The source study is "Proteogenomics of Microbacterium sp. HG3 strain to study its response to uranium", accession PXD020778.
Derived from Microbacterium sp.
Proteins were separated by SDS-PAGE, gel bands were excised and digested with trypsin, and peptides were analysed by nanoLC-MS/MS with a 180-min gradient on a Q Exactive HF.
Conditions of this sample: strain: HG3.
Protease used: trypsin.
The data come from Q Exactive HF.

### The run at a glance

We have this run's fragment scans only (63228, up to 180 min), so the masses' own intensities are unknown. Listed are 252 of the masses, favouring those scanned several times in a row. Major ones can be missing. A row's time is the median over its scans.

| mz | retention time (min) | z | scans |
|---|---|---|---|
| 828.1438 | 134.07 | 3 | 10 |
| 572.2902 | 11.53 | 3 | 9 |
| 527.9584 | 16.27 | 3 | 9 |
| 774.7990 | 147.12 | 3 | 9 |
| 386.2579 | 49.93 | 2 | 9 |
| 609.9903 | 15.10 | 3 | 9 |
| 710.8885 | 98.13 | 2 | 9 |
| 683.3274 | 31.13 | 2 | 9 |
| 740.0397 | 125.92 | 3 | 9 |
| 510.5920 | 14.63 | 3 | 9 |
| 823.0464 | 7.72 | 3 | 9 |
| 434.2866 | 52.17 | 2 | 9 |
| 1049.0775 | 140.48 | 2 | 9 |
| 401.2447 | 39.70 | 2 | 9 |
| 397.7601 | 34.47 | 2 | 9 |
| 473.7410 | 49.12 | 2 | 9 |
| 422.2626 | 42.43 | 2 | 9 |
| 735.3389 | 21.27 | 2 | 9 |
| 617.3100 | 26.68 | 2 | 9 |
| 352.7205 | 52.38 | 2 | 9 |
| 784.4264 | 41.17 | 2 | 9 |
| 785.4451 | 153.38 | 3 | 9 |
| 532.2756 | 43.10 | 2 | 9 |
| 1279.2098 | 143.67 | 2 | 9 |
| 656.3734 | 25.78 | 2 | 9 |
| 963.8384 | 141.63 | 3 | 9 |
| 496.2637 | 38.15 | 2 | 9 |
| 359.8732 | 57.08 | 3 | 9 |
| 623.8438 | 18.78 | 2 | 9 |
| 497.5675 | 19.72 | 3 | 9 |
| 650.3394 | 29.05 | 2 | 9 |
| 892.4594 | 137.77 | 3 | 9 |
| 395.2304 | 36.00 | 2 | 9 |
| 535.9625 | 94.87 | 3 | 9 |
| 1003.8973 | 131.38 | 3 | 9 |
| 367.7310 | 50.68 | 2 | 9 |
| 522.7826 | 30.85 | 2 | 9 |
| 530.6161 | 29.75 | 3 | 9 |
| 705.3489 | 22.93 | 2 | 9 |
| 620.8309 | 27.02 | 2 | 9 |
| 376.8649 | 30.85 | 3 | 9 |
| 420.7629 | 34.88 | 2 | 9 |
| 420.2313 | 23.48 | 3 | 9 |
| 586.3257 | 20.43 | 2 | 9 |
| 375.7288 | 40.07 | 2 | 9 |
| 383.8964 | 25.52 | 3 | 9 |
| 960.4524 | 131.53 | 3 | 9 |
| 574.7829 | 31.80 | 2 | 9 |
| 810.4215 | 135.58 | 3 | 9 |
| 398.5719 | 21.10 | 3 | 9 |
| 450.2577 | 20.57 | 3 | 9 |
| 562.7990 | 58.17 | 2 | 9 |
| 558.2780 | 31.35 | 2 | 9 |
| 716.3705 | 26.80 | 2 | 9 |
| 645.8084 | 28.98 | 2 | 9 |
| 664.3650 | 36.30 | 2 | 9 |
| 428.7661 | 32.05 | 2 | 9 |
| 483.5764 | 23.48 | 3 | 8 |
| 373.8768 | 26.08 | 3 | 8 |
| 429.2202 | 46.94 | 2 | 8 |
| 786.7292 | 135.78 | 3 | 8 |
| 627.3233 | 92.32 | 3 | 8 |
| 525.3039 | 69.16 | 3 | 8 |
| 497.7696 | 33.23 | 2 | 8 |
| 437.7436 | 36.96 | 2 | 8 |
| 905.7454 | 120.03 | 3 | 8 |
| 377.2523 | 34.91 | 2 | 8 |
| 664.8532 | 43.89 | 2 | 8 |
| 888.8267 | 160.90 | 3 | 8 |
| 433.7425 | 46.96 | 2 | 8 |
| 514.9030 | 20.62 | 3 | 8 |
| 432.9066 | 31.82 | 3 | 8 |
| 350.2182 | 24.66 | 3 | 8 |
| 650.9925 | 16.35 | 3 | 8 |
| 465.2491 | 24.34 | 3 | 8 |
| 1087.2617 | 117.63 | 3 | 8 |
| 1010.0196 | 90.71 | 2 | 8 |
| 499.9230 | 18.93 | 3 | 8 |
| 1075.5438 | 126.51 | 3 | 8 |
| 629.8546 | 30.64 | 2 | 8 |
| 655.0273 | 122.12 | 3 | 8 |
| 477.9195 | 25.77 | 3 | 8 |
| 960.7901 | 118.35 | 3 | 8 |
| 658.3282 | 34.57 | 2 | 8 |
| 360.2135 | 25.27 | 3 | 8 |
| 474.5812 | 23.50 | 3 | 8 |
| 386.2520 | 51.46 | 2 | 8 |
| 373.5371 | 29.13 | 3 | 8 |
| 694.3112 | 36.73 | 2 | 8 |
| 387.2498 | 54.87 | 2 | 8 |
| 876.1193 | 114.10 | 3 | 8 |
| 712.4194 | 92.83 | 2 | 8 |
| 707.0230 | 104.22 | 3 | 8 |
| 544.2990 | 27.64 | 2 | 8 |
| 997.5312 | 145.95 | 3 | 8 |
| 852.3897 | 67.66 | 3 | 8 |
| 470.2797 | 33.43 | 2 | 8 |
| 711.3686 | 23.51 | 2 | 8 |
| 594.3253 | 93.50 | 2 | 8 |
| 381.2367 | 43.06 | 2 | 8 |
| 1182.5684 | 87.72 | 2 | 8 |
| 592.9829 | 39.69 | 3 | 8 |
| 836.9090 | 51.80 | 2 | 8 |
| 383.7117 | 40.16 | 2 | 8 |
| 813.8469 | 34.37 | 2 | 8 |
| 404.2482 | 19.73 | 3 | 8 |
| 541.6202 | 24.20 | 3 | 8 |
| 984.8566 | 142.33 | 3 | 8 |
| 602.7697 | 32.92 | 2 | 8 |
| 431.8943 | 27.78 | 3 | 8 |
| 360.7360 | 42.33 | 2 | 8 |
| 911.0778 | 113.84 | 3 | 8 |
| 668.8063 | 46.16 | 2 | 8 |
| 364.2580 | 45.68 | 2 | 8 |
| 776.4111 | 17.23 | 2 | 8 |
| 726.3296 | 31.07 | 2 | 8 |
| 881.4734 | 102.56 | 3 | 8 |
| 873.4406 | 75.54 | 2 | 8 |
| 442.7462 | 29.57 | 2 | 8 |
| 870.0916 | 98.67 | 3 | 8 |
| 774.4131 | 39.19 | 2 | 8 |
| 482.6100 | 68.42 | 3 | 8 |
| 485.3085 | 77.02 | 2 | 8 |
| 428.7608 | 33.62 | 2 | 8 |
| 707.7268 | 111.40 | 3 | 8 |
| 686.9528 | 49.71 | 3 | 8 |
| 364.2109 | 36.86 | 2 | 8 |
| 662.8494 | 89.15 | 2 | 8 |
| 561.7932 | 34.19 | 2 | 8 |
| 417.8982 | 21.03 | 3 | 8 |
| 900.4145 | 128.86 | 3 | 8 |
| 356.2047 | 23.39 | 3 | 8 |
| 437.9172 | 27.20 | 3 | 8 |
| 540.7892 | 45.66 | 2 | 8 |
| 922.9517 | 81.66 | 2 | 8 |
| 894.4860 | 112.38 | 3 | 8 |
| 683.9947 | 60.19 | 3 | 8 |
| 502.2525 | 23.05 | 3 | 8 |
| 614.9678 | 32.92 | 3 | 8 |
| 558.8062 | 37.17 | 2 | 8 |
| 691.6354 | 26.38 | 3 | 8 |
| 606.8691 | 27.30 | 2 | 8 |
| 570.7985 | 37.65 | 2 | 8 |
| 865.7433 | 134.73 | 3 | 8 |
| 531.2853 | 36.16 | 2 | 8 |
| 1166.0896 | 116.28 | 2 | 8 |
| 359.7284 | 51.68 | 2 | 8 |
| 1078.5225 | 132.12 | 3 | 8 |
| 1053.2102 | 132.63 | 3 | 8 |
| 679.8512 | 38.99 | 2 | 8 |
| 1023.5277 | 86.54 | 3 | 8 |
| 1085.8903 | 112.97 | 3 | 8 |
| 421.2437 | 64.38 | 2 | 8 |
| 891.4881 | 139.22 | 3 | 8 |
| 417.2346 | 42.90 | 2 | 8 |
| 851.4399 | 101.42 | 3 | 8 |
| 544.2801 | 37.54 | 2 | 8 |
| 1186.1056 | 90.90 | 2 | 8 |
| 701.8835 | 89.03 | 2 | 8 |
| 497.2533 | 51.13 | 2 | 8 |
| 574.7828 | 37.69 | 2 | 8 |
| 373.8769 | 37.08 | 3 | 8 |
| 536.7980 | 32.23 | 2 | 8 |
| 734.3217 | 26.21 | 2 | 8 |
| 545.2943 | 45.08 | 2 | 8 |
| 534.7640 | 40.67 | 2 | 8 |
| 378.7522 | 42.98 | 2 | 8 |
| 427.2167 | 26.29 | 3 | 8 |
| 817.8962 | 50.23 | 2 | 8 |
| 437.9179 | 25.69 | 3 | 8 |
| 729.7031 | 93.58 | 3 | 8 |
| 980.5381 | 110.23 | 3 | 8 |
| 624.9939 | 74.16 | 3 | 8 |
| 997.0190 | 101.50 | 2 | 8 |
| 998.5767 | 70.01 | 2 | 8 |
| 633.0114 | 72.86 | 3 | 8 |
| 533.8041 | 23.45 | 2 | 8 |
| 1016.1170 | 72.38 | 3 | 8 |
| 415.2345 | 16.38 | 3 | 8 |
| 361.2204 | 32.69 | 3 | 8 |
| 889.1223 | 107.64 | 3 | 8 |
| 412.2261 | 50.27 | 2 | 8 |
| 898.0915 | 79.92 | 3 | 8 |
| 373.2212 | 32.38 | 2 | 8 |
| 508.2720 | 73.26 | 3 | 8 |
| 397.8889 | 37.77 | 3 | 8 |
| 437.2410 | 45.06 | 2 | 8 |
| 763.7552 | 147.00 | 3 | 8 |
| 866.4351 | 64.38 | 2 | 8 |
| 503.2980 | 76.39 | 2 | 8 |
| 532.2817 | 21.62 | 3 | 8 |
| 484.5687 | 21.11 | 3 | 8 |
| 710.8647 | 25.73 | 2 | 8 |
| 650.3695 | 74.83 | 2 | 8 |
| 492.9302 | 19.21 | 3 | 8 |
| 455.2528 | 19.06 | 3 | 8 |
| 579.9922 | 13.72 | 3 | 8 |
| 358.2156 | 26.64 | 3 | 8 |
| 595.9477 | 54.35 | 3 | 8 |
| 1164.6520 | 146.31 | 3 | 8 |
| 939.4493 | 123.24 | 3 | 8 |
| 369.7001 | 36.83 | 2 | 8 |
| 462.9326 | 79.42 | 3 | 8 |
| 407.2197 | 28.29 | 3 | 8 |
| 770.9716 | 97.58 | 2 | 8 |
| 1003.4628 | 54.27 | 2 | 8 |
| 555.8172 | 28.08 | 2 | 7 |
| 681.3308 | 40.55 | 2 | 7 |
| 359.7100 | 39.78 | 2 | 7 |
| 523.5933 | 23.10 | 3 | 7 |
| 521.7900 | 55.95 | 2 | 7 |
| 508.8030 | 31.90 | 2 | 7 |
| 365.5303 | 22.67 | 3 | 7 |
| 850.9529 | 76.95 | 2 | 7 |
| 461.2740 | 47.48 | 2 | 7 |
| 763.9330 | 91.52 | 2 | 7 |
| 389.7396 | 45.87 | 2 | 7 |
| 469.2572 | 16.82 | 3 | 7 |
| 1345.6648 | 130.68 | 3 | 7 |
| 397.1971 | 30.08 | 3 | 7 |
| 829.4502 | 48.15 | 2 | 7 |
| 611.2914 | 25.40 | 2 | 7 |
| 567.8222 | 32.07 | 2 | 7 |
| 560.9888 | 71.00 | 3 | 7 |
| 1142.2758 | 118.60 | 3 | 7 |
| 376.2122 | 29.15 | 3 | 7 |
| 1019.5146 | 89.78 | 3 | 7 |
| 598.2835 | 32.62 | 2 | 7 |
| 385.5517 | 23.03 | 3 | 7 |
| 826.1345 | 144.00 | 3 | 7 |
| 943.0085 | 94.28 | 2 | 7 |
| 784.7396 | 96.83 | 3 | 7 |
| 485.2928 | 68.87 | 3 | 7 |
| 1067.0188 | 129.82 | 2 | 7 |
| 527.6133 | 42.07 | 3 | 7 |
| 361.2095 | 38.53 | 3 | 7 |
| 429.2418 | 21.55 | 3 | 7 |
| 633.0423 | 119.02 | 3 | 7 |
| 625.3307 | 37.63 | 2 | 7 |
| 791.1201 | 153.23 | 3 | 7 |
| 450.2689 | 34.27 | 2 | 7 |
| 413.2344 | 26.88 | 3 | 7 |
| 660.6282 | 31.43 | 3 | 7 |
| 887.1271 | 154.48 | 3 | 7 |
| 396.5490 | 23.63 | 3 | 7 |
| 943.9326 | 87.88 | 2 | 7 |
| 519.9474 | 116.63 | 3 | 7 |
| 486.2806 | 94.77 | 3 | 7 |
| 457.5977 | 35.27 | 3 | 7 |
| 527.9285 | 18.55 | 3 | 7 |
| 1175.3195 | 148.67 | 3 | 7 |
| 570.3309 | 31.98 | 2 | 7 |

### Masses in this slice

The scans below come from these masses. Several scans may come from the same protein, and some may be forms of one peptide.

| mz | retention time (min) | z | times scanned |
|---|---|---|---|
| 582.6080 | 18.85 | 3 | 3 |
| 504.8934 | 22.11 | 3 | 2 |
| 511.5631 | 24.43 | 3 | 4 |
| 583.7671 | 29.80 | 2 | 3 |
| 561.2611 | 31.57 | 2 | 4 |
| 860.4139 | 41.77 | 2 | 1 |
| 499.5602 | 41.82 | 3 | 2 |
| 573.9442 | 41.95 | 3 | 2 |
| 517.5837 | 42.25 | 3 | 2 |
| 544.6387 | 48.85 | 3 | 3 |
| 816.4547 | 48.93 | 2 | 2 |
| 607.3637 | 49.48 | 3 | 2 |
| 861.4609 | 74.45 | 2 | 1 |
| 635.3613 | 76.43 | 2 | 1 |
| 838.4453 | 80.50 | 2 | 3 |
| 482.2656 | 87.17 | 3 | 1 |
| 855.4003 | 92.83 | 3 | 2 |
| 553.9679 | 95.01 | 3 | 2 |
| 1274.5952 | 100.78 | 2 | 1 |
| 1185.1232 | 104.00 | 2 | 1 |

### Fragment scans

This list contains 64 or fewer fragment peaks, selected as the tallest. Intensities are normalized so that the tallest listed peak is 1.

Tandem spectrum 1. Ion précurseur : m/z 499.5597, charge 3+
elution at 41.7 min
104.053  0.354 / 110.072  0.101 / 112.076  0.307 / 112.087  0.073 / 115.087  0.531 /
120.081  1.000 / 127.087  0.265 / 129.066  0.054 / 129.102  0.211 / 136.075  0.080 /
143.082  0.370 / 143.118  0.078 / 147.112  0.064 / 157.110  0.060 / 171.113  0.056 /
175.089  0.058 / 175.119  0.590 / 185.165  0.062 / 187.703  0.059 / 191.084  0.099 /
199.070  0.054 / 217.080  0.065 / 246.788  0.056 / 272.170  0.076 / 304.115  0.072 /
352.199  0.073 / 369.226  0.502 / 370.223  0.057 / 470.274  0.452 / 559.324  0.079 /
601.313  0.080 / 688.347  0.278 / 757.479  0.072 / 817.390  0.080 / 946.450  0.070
Sequence: AASSDTFESMTPPR 99%
From: Translational GTPase TypA (typA, A0ACD4B2Q7, Microbacterium maritypicum)
Ions assigned:
104.053 immonium M
112.087 immonium R-NH3
115.087 a_2
120.081 immonium F
143.082 b_2
157.110 y_1-H2O
175.119 y_1
272.170 y_2
304.115 internal-SDT
352.199 y_3-NH3
369.226 y_3
470.274 y_4
601.313 y_5
688.347 y_6
817.390 y_7
946.450 y_8-H2O

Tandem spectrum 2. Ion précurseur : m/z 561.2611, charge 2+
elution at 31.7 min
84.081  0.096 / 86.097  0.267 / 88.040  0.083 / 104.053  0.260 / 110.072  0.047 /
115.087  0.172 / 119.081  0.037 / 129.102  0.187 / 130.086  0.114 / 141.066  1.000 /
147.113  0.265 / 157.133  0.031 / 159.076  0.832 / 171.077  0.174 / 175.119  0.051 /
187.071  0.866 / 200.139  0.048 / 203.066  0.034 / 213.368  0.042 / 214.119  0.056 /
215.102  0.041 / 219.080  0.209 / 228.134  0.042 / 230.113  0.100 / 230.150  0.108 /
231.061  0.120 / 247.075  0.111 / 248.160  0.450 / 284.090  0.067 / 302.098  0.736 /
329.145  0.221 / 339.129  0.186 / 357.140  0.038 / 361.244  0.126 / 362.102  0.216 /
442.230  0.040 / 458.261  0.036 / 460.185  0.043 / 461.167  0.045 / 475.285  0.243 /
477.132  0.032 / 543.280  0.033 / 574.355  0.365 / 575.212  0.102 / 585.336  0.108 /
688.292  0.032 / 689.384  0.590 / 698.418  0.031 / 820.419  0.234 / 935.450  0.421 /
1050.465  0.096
Sequence: ADDMDVNITK 99%
From: Translational GTPase TypA (typA, A0ACD4B2Q7, Microbacterium maritypicum)
Ions assigned:
84.081 immonium K-NH3
86.097 immonium L/I
88.040 immonium D
104.053 immonium M
129.102 y_1-H2O
130.086 y_1-NH3
147.113 y_1
159.076 a_2
187.071 b_2
200.139 internal-NI-CO
203.066 internal-DD-CO
214.119 internal-VN
215.102 internal-DV
219.080 internal-DM-CO
228.134 internal-NI
230.150 y_2-H2O
231.061 internal-DD
247.075 internal-DM
248.160 y_2
284.090 b_3-H2O
302.098 b_3
329.145 internal-DVN
361.244 y_3
362.102 internal-DDM
442.230 internal-DVNI
458.261 y_4-NH3
460.185 internal-MDVN
461.167 internal-DMDV
475.285 y_4
477.132 internal-DDMD
574.355 y_5
689.384 y_6
820.419 y_7
935.450 y_8

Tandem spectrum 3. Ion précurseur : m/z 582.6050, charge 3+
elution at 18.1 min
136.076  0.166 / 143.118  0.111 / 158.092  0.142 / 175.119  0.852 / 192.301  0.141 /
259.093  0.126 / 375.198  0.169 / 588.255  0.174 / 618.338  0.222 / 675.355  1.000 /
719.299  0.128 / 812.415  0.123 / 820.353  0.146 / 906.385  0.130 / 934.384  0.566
Sequence: GRMENMTNHGTGWVR 99%
From: Translational GTPase TypA (typA, A0ACD4B2Q7, Microbacterium maritypicum)
Ions assigned:
158.092 y_1-NH3
175.119 y_1
588.255 b_5
618.338 y_5
675.355 y_6
719.299 b_6
812.415 y_7
820.353 b_7
906.385 a_8
934.384 b_8

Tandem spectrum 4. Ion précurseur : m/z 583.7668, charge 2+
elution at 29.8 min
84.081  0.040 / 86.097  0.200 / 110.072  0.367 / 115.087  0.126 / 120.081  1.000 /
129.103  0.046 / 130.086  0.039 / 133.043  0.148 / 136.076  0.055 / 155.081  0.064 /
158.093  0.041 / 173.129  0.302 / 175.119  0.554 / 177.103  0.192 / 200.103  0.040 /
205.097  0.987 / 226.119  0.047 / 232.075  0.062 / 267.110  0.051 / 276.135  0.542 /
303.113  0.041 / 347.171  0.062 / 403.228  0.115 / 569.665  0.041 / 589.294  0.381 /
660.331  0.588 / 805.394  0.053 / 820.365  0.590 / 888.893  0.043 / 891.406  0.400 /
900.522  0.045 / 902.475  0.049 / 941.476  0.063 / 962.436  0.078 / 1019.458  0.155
Sequence: FGAAC[Carbamidomethyl]AGELDR 99%
From: TrkA family potassium uptake protein (NMQ05_03625, A0ACD4B7L0, Microbacterium maritypicum)
Ions assigned:
86.097 immonium L/I
120.081 immonium F
133.043 immonium C(cam)
158.093 y_1-NH3
175.119 y_1
177.103 a_2
200.103 internal-GAA
205.097 b_2
232.075 internal-AC[Carbamidomethyl]
276.135 b_3
303.113 internal-AAC[Carbamidomethyl]
347.171 b_4
403.228 y_3
589.294 y_5
660.331 y_6
820.365 y_7
891.406 y_8
962.436 y_9
1019.458 y_10

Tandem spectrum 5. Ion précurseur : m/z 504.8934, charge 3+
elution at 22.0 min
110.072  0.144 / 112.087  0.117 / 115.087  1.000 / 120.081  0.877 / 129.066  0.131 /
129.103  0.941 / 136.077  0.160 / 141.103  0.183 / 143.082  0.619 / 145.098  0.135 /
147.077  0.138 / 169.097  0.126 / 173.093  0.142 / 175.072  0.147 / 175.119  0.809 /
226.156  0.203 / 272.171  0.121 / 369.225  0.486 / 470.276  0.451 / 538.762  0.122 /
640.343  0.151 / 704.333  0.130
Against scan 1, the neutral mass is about 16.00 Da heavier. The peaks in common include that scan's b_2, y_1, y_2, y_3 and y_4. Shifted by that mass: scan 1's y_6 to 704.333.
Sequence: AASSDTFESM[Oxidation]TPPR 90%
From: Translational GTPase TypA (typA, A0ACD4B2Q7, Microbacterium maritypicum)
Ions assigned:
112.087 immonium R-NH3
115.087 a_2
120.081 immonium F
143.082 b_2
147.077 internal-SS-CO
175.072 internal-SS
175.119 y_1
272.171 y_2
369.225 y_3
470.276 y_4
640.343 y_6-CH4SO
704.333 y_6

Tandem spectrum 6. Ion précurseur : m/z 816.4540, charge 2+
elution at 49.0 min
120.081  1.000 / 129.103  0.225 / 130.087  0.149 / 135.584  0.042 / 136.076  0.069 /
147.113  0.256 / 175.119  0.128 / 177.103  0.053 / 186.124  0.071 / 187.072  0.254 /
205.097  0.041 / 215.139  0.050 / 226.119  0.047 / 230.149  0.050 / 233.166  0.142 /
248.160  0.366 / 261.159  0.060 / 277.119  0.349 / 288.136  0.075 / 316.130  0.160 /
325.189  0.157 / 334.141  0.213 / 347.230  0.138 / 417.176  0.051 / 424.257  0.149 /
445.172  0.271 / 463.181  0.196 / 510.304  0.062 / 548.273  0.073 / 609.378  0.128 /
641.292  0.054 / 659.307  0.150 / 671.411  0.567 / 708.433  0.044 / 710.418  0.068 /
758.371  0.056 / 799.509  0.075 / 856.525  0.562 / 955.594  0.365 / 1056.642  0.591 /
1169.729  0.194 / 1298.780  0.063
Sequence: EGFELTVGKPQVVTK 99%
From: Translational GTPase TypA (typA, A0ACD4B2Q7, Microbacterium maritypicum)
Ions assigned:
120.081 immonium F
129.103 y_1-H2O
130.087 y_1-NH3
147.113 y_1
177.103 internal-GF-CO
186.124 internal-GK
187.072 b_2
205.097 internal-GF
215.139 internal-LT
226.119 internal-PQ
230.149 y_2-H2O
248.160 y_2
277.119 internal-FE
316.130 b_3-H2O
325.189 internal-PQV
334.141 b_3
347.230 y_3
424.257 internal-PQVV
445.172 b_4-H2O
463.181 b_4
659.307 b_6-H2O
671.411 y_6
758.371 b_7-H2O
799.509 y_7
856.525 y_8
955.594 y_9
1056.642 y_10
1169.729 y_11
1298.780 y_12

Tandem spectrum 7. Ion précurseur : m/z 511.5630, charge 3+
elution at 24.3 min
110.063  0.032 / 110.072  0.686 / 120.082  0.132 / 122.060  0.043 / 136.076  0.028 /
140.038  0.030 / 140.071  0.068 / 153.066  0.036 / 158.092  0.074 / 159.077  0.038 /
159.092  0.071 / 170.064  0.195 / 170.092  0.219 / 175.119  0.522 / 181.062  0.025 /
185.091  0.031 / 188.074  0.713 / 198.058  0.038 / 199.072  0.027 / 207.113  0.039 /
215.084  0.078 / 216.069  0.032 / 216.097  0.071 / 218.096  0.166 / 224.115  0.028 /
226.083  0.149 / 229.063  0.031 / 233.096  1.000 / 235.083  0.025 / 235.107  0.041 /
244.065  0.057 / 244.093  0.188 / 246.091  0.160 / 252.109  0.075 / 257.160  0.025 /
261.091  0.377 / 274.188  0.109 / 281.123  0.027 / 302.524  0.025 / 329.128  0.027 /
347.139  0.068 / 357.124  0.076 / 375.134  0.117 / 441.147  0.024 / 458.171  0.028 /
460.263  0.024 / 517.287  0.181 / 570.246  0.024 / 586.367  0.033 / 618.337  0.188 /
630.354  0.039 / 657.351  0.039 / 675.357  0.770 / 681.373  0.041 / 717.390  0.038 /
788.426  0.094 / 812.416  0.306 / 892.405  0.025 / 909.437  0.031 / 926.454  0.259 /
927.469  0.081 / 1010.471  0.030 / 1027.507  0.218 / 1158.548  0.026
Compared with scan 3, this peptide measures about 213.13 Da lighter. Recurring here: that scan's y_1, y_5, y_6 and y_7. Shifted by that mass: scan 3's b_5 to 375.134 (b_3 here).
Sequence: MENMTNHGTGWVR 99%
From: Translational GTPase TypA (typA, A0ACD4B2Q7, Microbacterium maritypicum)
Ions assigned:
110.072 immonium H
158.092 y_1-NH3
159.077 internal-GT
159.092 immonium W
175.119 y_1
216.097 internal-TN
218.096 internal-NM-CO
224.115 internal-NH-CO
226.083 internal-EN-H2O
233.096 a_2
244.093 internal-EN
246.091 internal-NM
252.109 internal-NH
257.160 y_2-NH3
261.091 b_2
274.188 y_2
347.139 a_3
357.124 b_3-H2O
375.134 b_3
458.171 b_8^2
460.263 y_3
517.287 y_4
618.337 y_5
657.351 y_6-H2O
675.357 y_6
812.416 y_7
909.437 y_8-NH3
926.454 y_8
1010.471 y_9-NH3
1027.507 y_9
1158.548 y_10

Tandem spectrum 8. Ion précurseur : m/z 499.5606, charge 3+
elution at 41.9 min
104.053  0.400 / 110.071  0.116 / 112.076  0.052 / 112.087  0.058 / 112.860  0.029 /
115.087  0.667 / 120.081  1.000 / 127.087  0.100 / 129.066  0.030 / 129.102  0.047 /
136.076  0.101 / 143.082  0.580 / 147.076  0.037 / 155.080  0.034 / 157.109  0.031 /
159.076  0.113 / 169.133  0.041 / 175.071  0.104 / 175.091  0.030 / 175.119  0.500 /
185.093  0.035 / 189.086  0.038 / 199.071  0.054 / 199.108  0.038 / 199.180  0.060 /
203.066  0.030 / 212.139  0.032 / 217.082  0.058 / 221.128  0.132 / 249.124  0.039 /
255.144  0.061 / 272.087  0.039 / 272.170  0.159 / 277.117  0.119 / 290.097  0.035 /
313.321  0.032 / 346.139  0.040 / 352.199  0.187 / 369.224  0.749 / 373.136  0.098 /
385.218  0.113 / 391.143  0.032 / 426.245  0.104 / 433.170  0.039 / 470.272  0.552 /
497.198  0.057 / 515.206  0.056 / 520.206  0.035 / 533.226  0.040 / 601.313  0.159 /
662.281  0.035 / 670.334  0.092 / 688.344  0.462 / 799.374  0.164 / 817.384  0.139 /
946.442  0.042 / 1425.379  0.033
The same precursor as scan 1 and at about the same time. The peaks in common include scan 1's b_2, y_1, y_2, y_3, y_4, y_5, y_6 and y_7.
Sequence: AASSDTFESMTPPR 99%
From: Translational GTPase TypA (typA, A0ACD4B2Q7, Microbacterium maritypicum)
Ions assigned:
104.053 immonium M
112.087 immonium R-NH3
115.087 a_2
120.081 immonium F
143.082 b_2
147.076 internal-SS-CO
157.109 y_1-H2O
159.076 internal-AS
175.071 internal-SS
175.119 y_1
189.086 internal-DT-CO
199.071 internal-DT-H2O
199.108 internal-TP
203.066 internal-SD
217.082 internal-DT
221.128 internal-TF-CO
249.124 internal-TF
255.144 y_2-NH3
272.087 internal-SSD-H2O
272.170 y_2
277.117 internal-FE
290.097 internal-SSD
352.199 y_3-NH3
369.224 y_3
391.143 internal-SSDT
470.272 y_4
515.206 b_6-H2O
533.226 b_6
601.313 y_5
662.281 b_7-H2O
670.334 y_6-H2O
688.344 y_6
799.374 y_7-H2O
817.384 y_7
946.442 y_8-H2O

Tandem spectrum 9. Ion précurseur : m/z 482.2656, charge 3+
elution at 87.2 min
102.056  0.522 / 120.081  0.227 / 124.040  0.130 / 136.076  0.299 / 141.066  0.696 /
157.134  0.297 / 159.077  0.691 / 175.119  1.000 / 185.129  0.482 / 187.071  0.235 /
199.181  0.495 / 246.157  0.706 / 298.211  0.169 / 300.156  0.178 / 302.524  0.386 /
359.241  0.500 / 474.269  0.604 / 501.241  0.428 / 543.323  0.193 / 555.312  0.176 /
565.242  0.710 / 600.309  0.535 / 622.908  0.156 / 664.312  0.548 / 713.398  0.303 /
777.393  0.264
Sequence: GELALAILVENM[Oxidation]R 99%
From: Translational GTPase TypA (typA, A0ACD4B2Q7, Microbacterium maritypicum)
Ions assigned:
102.056 immonium E
159.077 a_2
175.119 y_1
187.071 b_2
298.211 internal-LAL
300.156 b_3
501.241 y_4-CH4SO
555.312 b_6
565.242 y_4
600.309 y_5-CH4SO
664.312 y_5
713.398 y_6-CH4SO
777.393 y_6

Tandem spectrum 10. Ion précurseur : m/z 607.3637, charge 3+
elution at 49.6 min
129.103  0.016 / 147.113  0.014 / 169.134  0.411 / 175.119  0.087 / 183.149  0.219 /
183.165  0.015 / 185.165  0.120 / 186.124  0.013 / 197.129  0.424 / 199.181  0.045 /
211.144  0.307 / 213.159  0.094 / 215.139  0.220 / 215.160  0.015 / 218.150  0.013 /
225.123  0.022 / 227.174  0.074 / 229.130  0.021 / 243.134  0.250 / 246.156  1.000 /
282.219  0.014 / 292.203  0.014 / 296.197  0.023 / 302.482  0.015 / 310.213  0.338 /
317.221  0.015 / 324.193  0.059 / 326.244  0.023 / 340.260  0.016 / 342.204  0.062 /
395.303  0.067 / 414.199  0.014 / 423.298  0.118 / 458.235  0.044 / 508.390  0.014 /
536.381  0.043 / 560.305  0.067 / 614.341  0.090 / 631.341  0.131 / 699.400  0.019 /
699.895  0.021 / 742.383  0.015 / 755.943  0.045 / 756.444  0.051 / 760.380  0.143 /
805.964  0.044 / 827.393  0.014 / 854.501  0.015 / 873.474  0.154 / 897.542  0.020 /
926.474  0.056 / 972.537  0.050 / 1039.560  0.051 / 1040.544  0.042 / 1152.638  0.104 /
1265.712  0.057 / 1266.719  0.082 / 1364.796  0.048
Sequence: LPVILLVNKTDRPDAR 99%
From: Translational GTPase TypA (typA, A0ACD4B2Q7, Microbacterium maritypicum)
Ions assigned:
169.134 internal-PV-CO
175.119 y_1
183.149 a_2
185.165 internal-VI-CO
197.129 internal-PV
199.181 internal-IL-CO
211.144 b_2
213.159 internal-VI
227.174 internal-IL
229.130 y_2-NH3
246.156 y_2
282.219 a_3
292.203 b_3-H2O
310.213 b_3
326.244 internal-VIL
340.260 internal-ILL
395.303 a_4
423.298 b_4
458.235 y_4
508.390 a_5
536.381 b_5
614.341 y_5
699.400 y_12^2
755.943 y_13^2
756.444 y_13^2 M+1
Probably mixed in: ELVLEAGADVAK, 2+, precursor 607.84. Ions: y_1 147.113, y_2 218.150, b_2 243.134, y_3 317.221, b_3 342.204, y_6 560.305, y_7 631.341, y_8 760.380, y_9 873.474, y_10 972.537

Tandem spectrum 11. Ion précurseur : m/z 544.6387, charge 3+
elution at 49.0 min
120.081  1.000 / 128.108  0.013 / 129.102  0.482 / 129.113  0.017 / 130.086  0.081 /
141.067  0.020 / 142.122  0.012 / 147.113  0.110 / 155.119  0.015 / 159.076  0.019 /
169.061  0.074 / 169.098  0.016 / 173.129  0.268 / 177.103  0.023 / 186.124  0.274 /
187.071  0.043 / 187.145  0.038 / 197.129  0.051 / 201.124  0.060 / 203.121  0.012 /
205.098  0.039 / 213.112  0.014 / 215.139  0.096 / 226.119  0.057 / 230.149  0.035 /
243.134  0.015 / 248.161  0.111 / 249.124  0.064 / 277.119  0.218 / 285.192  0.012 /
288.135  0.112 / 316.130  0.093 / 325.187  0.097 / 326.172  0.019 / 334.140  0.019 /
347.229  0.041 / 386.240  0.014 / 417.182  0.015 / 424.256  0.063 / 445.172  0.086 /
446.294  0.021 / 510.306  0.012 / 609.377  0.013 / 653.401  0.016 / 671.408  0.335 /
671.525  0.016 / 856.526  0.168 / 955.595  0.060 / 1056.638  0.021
Same neutral mass as scan 6, at another charge and at about the same time. The peaks in common include that scan's b_3, y_1, y_2, y_3, y_6, y_8, y_9 and y_10.
Sequence: EGFELTVGKPQVVTK 99%
From: Translational GTPase TypA (typA, A0ACD4B2Q7, Microbacterium maritypicum)
Ions assigned:
120.081 immonium F
129.102 y_1-H2O
130.086 y_1-NH3
147.113 y_1
159.076 a_2
169.061 b_2-H2O
173.129 internal-TV-CO
177.103 internal-GF-CO
186.124 internal-GK
187.071 b_2
201.124 internal-TV
205.098 internal-GF
215.139 y_4-NH3^2
226.119 internal-PQ
230.149 y_2-H2O
243.134 internal-EL
248.161 y_2
249.124 internal-FE-CO
277.119 internal-FE
285.192 internal-VGK
316.130 b_3-H2O
325.187 internal-PQV
334.140 b_3
347.229 y_3
386.240 internal-TVGK
424.256 internal-PQVV
445.172 b_4-H2O
446.294 y_4
653.401 y_6-H2O
671.408 y_6
856.526 y_8
955.595 y_9
1056.638 y_10

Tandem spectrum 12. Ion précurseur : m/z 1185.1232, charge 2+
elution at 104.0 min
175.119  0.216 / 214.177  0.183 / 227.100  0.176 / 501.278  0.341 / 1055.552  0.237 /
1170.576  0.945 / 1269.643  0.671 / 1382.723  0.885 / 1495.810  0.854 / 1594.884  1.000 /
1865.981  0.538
Sequence: GLSM[Oxidation]VDGVVLLVDASEGPLPQTR 90%
From: Translational GTPase TypA (typA, A0ACD4B2Q7, Microbacterium maritypicum)
Ions assigned:
175.119 y_1
501.278 y_4
1055.552 y_10
1170.576 y_11
1269.643 y_12
1382.723 y_13
1495.810 y_14
1594.884 y_15
1865.981 y_18

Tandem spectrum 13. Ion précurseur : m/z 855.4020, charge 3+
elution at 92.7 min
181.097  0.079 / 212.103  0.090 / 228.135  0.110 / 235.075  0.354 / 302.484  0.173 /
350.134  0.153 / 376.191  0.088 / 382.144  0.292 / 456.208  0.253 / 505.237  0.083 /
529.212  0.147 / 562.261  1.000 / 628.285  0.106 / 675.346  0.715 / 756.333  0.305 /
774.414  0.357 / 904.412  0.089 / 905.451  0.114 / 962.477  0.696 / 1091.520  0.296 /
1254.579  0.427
Sequence: M[Oxidation]SFFVQPTQEVYEGMVIGENSR 99%
From: Translational GTPase TypA (typA, A0ACD4B2Q7, Microbacterium maritypicum)
Ions assigned:
228.135 internal-VQ
235.075 b_2
350.134 internal-YEG
376.191 y_3
382.144 b_3
456.208 internal-PTQE
505.237 y_4
529.212 b_4
562.261 y_5
628.285 b_5
675.346 y_6
756.333 b_6
774.414 y_7
905.451 y_8
962.477 y_9
1091.520 y_10
1254.579 y_11

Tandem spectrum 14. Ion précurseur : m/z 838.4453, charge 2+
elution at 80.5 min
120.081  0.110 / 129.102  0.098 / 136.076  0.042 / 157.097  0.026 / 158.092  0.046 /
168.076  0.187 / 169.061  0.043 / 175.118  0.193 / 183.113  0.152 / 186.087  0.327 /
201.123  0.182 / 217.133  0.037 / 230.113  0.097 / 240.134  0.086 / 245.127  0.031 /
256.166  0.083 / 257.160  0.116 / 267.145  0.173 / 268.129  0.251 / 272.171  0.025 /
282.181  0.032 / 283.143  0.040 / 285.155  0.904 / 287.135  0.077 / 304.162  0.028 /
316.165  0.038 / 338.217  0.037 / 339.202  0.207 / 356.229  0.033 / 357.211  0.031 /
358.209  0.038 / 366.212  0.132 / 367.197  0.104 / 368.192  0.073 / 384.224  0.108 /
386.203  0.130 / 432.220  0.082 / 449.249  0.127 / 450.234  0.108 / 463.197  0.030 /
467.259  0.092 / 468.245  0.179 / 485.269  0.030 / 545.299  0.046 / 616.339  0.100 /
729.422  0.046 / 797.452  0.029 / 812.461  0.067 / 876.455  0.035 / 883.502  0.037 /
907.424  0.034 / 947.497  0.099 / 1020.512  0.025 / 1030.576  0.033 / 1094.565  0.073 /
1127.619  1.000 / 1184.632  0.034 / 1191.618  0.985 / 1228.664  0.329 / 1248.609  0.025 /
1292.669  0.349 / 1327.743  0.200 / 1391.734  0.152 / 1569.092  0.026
Sequence: QGVVTPFAM[Oxidation]IALQER 99%
From: Translational GTPase TypA (typA, A0ACD4B2Q7, Microbacterium maritypicum)
Ions assigned:
120.081 immonium F
129.102 internal-GV-CO
157.097 internal-GV
158.092 a_2
168.076 b_2-H2O
169.061 b_2-NH3
175.118 y_1
183.113 internal-VT-H2O
186.087 b_2
201.123 internal-VT
217.133 internal-PF-CO
245.127 internal-PF
256.166 internal-GVV
257.160 a_3
267.145 b_3-H2O
268.129 b_3-NH3
285.155 b_3
287.135 y_2-NH3
304.162 y_2
316.165 internal-PFA
356.229 a_4
357.211 internal-GVVT
366.212 b_4-H2O
367.197 b_4-NH3
384.224 b_4
432.220 y_3
463.197 internal-PFAM[Oxidation]
467.259 b_5-H2O
468.245 b_5-NH3
485.269 b_5
545.299 y_4
616.339 y_5
729.422 y_6
812.461 y_7-CH4SO
876.455 y_7
883.502 y_8-CH4SO
947.497 y_8
1094.565 y_9
1127.619 y_10-CH4SO
1191.618 y_10
1228.664 y_11-CH4SO
1292.669 y_11
1327.743 y_12-CH4SO
1391.734 y_12

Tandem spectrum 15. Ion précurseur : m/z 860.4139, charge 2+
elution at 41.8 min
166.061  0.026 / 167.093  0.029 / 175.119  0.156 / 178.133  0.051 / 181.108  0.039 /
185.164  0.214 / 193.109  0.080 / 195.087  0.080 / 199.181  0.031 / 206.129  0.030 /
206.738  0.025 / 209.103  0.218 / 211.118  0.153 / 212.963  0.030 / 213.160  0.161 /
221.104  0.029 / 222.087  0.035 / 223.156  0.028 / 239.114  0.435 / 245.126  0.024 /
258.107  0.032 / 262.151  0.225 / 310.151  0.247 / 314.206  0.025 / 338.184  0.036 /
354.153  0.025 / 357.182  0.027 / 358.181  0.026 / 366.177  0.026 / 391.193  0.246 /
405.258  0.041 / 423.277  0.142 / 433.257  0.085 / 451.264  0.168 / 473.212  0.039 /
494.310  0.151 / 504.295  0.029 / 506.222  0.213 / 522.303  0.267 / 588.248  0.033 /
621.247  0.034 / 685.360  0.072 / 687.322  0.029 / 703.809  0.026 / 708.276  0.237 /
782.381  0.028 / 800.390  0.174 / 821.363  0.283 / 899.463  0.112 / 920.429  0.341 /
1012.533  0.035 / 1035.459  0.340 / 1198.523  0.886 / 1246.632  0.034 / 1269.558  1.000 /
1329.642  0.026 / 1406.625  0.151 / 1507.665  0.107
Sequence: LVTHAYDVLSDDESR 99%
Ions assigned:
175.119 y_1
181.108 internal-HA-CO
185.164 a_2
209.103 internal-HA
211.118 internal-TH-CO
213.160 b_2
221.104 internal-TH-H2O
239.114 internal-TH
245.126 y_2-NH3
262.151 y_2
310.151 internal-THA
314.206 b_3
338.184 internal-VTH
391.193 y_3
433.257 b_4-H2O
451.264 b_4
473.212 internal-THAY
494.310 a_5
504.295 b_5-H2O
506.222 y_4
522.303 b_5
621.247 y_5
685.360 b_6
703.809 y_12^2
708.276 y_6
782.381 b_7-H2O
800.390 b_7
821.363 y_7
899.463 b_8
920.429 y_8
1012.533 b_9
1035.459 y_9
1198.523 y_10
1269.558 y_11
1329.642 b_12
1406.625 y_12
1507.665 y_13

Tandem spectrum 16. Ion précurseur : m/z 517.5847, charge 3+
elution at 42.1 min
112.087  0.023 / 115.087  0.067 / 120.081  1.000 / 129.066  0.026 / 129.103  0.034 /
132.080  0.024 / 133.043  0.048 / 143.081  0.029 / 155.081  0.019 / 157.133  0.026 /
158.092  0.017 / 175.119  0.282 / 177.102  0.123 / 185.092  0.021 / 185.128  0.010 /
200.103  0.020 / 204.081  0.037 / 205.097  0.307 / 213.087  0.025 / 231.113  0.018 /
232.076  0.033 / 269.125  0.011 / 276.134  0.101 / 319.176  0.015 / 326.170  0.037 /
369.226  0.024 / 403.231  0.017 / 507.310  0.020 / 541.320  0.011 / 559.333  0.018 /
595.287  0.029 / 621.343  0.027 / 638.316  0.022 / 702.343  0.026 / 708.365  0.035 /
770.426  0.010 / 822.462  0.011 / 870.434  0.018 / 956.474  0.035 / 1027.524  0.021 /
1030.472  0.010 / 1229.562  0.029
Against scan 4, the neutral mass is about 384.21 Da heavier. Recurring here: that scan's b_2, b_3, y_1 and y_3.
Sequence: FGAAC[Carbamidomethyl]AGELDRLDR 90%
From: TrkA family potassium uptake protein (NMQ05_03625, A0ACD4B7L0, Microbacterium maritypicum)
Ions assigned:
112.087 immonium R-NH3
115.087 internal-AA-CO
120.081 immonium F
129.066 internal-GA
133.043 immonium C(cam)
143.081 internal-AA
158.092 y_1-NH3
175.119 y_1
177.102 a_2
200.103 internal-GAA
204.081 internal-AC[Carbamidomethyl]-CO
205.097 b_2
232.076 internal-AC[Carbamidomethyl]
276.134 b_3
403.231 y_3
541.320 y_4-H2O
559.333 y_4
638.316 y_11^2
702.343 y_13^2
956.474 y_8-NH3
1027.524 y_9-NH3

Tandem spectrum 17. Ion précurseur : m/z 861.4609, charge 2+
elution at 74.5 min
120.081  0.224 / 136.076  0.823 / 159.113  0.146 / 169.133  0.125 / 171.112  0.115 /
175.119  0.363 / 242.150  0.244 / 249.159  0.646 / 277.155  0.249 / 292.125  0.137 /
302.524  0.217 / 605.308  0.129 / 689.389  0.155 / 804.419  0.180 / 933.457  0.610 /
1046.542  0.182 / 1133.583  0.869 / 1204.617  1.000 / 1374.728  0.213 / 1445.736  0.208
Sequence: IYAGLASIEDTTALQR 99%
Ions assigned:
136.076 immonium Y
171.112 internal-GL
175.119 y_1
242.150 internal-LQ
249.159 a_2
277.155 b_2
689.389 y_6
804.419 y_7
933.457 y_8
1046.542 y_9
1133.583 y_10
1204.617 y_11
1374.728 y_13
1445.736 y_14

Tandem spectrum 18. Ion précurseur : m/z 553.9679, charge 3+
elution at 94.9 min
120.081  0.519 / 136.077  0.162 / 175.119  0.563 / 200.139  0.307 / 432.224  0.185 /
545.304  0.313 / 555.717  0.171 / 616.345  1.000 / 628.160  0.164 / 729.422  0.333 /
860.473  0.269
Relative to scan 14, the neutral mass is about 15.99 Da lighter. Shared peaks include scan 14's y_1, y_3, y_4, y_5 and y_6. Moved by the same mass: scan 14's y_7 to 860.473.
Sequence: QGVVTPFAMIALQER 90%
From: Translational GTPase TypA (typA, A0ACD4B2Q7, Microbacterium maritypicum)
Ions assigned:
120.081 immonium F
175.119 y_1
432.224 y_3
545.304 y_4
616.345 y_5
729.422 y_6
860.473 y_7

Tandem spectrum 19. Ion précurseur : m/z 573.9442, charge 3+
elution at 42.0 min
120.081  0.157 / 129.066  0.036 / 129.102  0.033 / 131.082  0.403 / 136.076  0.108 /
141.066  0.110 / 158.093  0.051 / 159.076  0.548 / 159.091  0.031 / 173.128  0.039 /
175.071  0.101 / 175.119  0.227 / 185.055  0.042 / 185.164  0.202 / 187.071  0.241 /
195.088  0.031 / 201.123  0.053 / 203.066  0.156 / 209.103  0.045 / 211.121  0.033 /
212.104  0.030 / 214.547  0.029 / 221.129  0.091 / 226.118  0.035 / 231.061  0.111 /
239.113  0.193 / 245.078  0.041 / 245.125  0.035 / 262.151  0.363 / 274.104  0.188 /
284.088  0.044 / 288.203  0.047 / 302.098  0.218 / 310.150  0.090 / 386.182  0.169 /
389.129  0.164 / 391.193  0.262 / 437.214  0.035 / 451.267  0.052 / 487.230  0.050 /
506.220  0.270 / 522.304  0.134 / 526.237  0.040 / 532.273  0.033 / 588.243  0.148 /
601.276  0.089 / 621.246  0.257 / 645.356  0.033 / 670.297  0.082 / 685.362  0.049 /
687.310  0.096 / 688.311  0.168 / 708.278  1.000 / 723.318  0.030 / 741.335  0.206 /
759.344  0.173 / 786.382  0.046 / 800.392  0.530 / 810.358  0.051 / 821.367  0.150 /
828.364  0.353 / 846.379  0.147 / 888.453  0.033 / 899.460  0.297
Same neutral mass as scan 15, at another charge and at about the same time. Recurring here: scan 15's b_8, y_1, y_2, y_3, y_4, y_5, y_6 and y_7.
Sequence: LVTHAYDVLSDDESR 99%
Ions assigned:
136.076 immonium Y
158.093 y_1-NH3
173.128 internal-VT-CO
175.071 internal-SD-CO
175.119 y_1
185.055 internal-SD-H2O
185.164 a_2
201.123 internal-VT
203.066 internal-SD
209.103 internal-HA
211.121 internal-TH-CO
231.061 internal-DD
239.113 internal-TH
245.078 internal-DE
245.125 y_2-NH3
262.151 y_2
310.150 internal-THA
391.193 y_3
451.267 b_4
506.220 y_4
522.304 b_5
621.246 y_5
685.362 b_6
708.278 y_6
800.392 b_7
821.367 y_7
899.460 b_8

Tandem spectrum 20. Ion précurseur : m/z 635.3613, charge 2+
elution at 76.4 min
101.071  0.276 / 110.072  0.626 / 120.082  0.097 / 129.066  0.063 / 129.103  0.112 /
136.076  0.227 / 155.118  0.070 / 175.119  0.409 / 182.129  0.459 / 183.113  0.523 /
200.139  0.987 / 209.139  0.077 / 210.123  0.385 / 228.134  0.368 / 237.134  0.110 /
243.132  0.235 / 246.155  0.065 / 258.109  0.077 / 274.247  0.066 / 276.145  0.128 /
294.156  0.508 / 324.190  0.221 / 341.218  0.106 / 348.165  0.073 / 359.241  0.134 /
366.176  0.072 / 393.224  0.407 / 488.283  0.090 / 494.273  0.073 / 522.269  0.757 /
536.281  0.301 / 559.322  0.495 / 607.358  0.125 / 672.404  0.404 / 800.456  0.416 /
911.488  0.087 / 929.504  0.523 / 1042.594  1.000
Sequence: QVLEQIAELAR 99%
Ions assigned:
101.071 a_1
175.119 y_1
200.139 a_2
210.123 b_2-H2O
228.134 b_2
243.132 internal-LE
246.155 y_2
258.109 internal-EQ
324.190 b_3-NH3
341.218 b_3
359.241 y_3
488.283 y_4
559.322 y_5
672.404 y_6
800.456 y_7
911.488 b_8
929.504 y_8
1042.594 y_9

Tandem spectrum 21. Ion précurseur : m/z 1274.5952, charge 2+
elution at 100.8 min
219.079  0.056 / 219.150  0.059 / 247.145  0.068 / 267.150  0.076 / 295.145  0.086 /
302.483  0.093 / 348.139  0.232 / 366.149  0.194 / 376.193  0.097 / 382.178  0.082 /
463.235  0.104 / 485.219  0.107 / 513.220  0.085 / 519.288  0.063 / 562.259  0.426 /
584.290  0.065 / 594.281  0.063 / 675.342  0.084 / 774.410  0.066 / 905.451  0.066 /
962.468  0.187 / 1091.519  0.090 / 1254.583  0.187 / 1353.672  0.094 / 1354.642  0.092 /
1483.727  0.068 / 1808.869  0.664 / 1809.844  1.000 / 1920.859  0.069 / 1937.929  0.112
Against scan 13, the neutral mass is about 16.01 Da lighter. Recurring here: scan 13's y_3, y_5, y_6, y_7, y_8, y_9, y_10 and y_11.
Sequence: MSFFVQPTQEVYEGMVIGENSR 99%
From: Translational GTPase TypA (typA, A0ACD4B2Q7, Microbacterium maritypicum)
Ions assigned:
219.079 b_2
219.150 internal-FV-CO
247.145 internal-FV
267.150 internal-FF-CO
295.145 internal-FF
348.139 b_3-H2O
366.149 b_3
376.193 y_3
382.178 internal-SFF
485.219 a_4
513.220 b_4
562.259 y_5
594.281 b_5-H2O
675.342 y_6
774.410 y_7
905.451 y_8
962.468 y_9
1091.519 y_10
1254.583 y_11
1808.869 y_16

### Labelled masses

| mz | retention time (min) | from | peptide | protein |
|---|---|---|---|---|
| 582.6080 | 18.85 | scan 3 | GRMENMTNHGTGWVR | typA |
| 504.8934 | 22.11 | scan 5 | AASSDTFESM[Oxidation]TPPR | typA |
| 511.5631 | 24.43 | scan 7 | MENMTNHGTGWVR | typA |
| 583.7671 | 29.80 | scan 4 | FGAAC[Carbamidomethyl]AGELDR | TrkA family potassium uptake protein (A0ACD4B7L0) |
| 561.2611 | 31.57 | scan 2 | ADDMDVNITK | typA |
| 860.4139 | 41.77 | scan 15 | LVTHAYDVLSDDESR | - |
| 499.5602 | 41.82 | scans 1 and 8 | AASSDTFESMTPPR | typA |
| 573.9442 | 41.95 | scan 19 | LVTHAYDVLSDDESR | - |
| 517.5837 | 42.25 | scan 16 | FGAAC[Carbamidomethyl]AGELDRLDR | TrkA family potassium uptake protein (A0ACD4B7L0) |
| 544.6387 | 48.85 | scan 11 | EGFELTVGKPQVVTK | typA |
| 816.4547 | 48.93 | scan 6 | EGFELTVGKPQVVTK | typA |
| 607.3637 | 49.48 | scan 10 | LPVILLVNKTDRPDAR | typA |
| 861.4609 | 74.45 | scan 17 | IYAGLASIEDTTALQR | - |
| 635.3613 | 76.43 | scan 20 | QVLEQIAELAR | - |
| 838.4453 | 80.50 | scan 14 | QGVVTPFAM[Oxidation]IALQER | typA |
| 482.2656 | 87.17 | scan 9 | GELALAILVENM[Oxidation]R | typA |
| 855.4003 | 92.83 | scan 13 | M[Oxidation]SFFVQPTQEVYEGMVIGENSR | typA |
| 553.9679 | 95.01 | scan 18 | QGVVTPFAMIALQER | typA |
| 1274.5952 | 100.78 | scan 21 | MSFFVQPTQEVYEGMVIGENSR | typA |
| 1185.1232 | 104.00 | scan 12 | GLSM[Oxidation]VDGVVLLVDASEGPLPQTR | typA |

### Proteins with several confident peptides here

- Scans 1, 2, 3, 5, 6, 7, 8, 9, 10, 11, 12, 13, 14, 18 and 21: 10 peptides of Translational GTPase TypA (typA, A0ACD4B2Q7, Microbacterium maritypicum). These scans cover residues 99-121, 132-147, 389-401, 403-417, 451-465, 519-565 and 574-587 of its 637 residues.
- Scans 4 and 16: 2 peptides of TrkA family potassium uptake protein (NMQ05_03625, A0ACD4B7L0, Microbacterium maritypicum). These scans cover residues 19-32 of its 223 residues.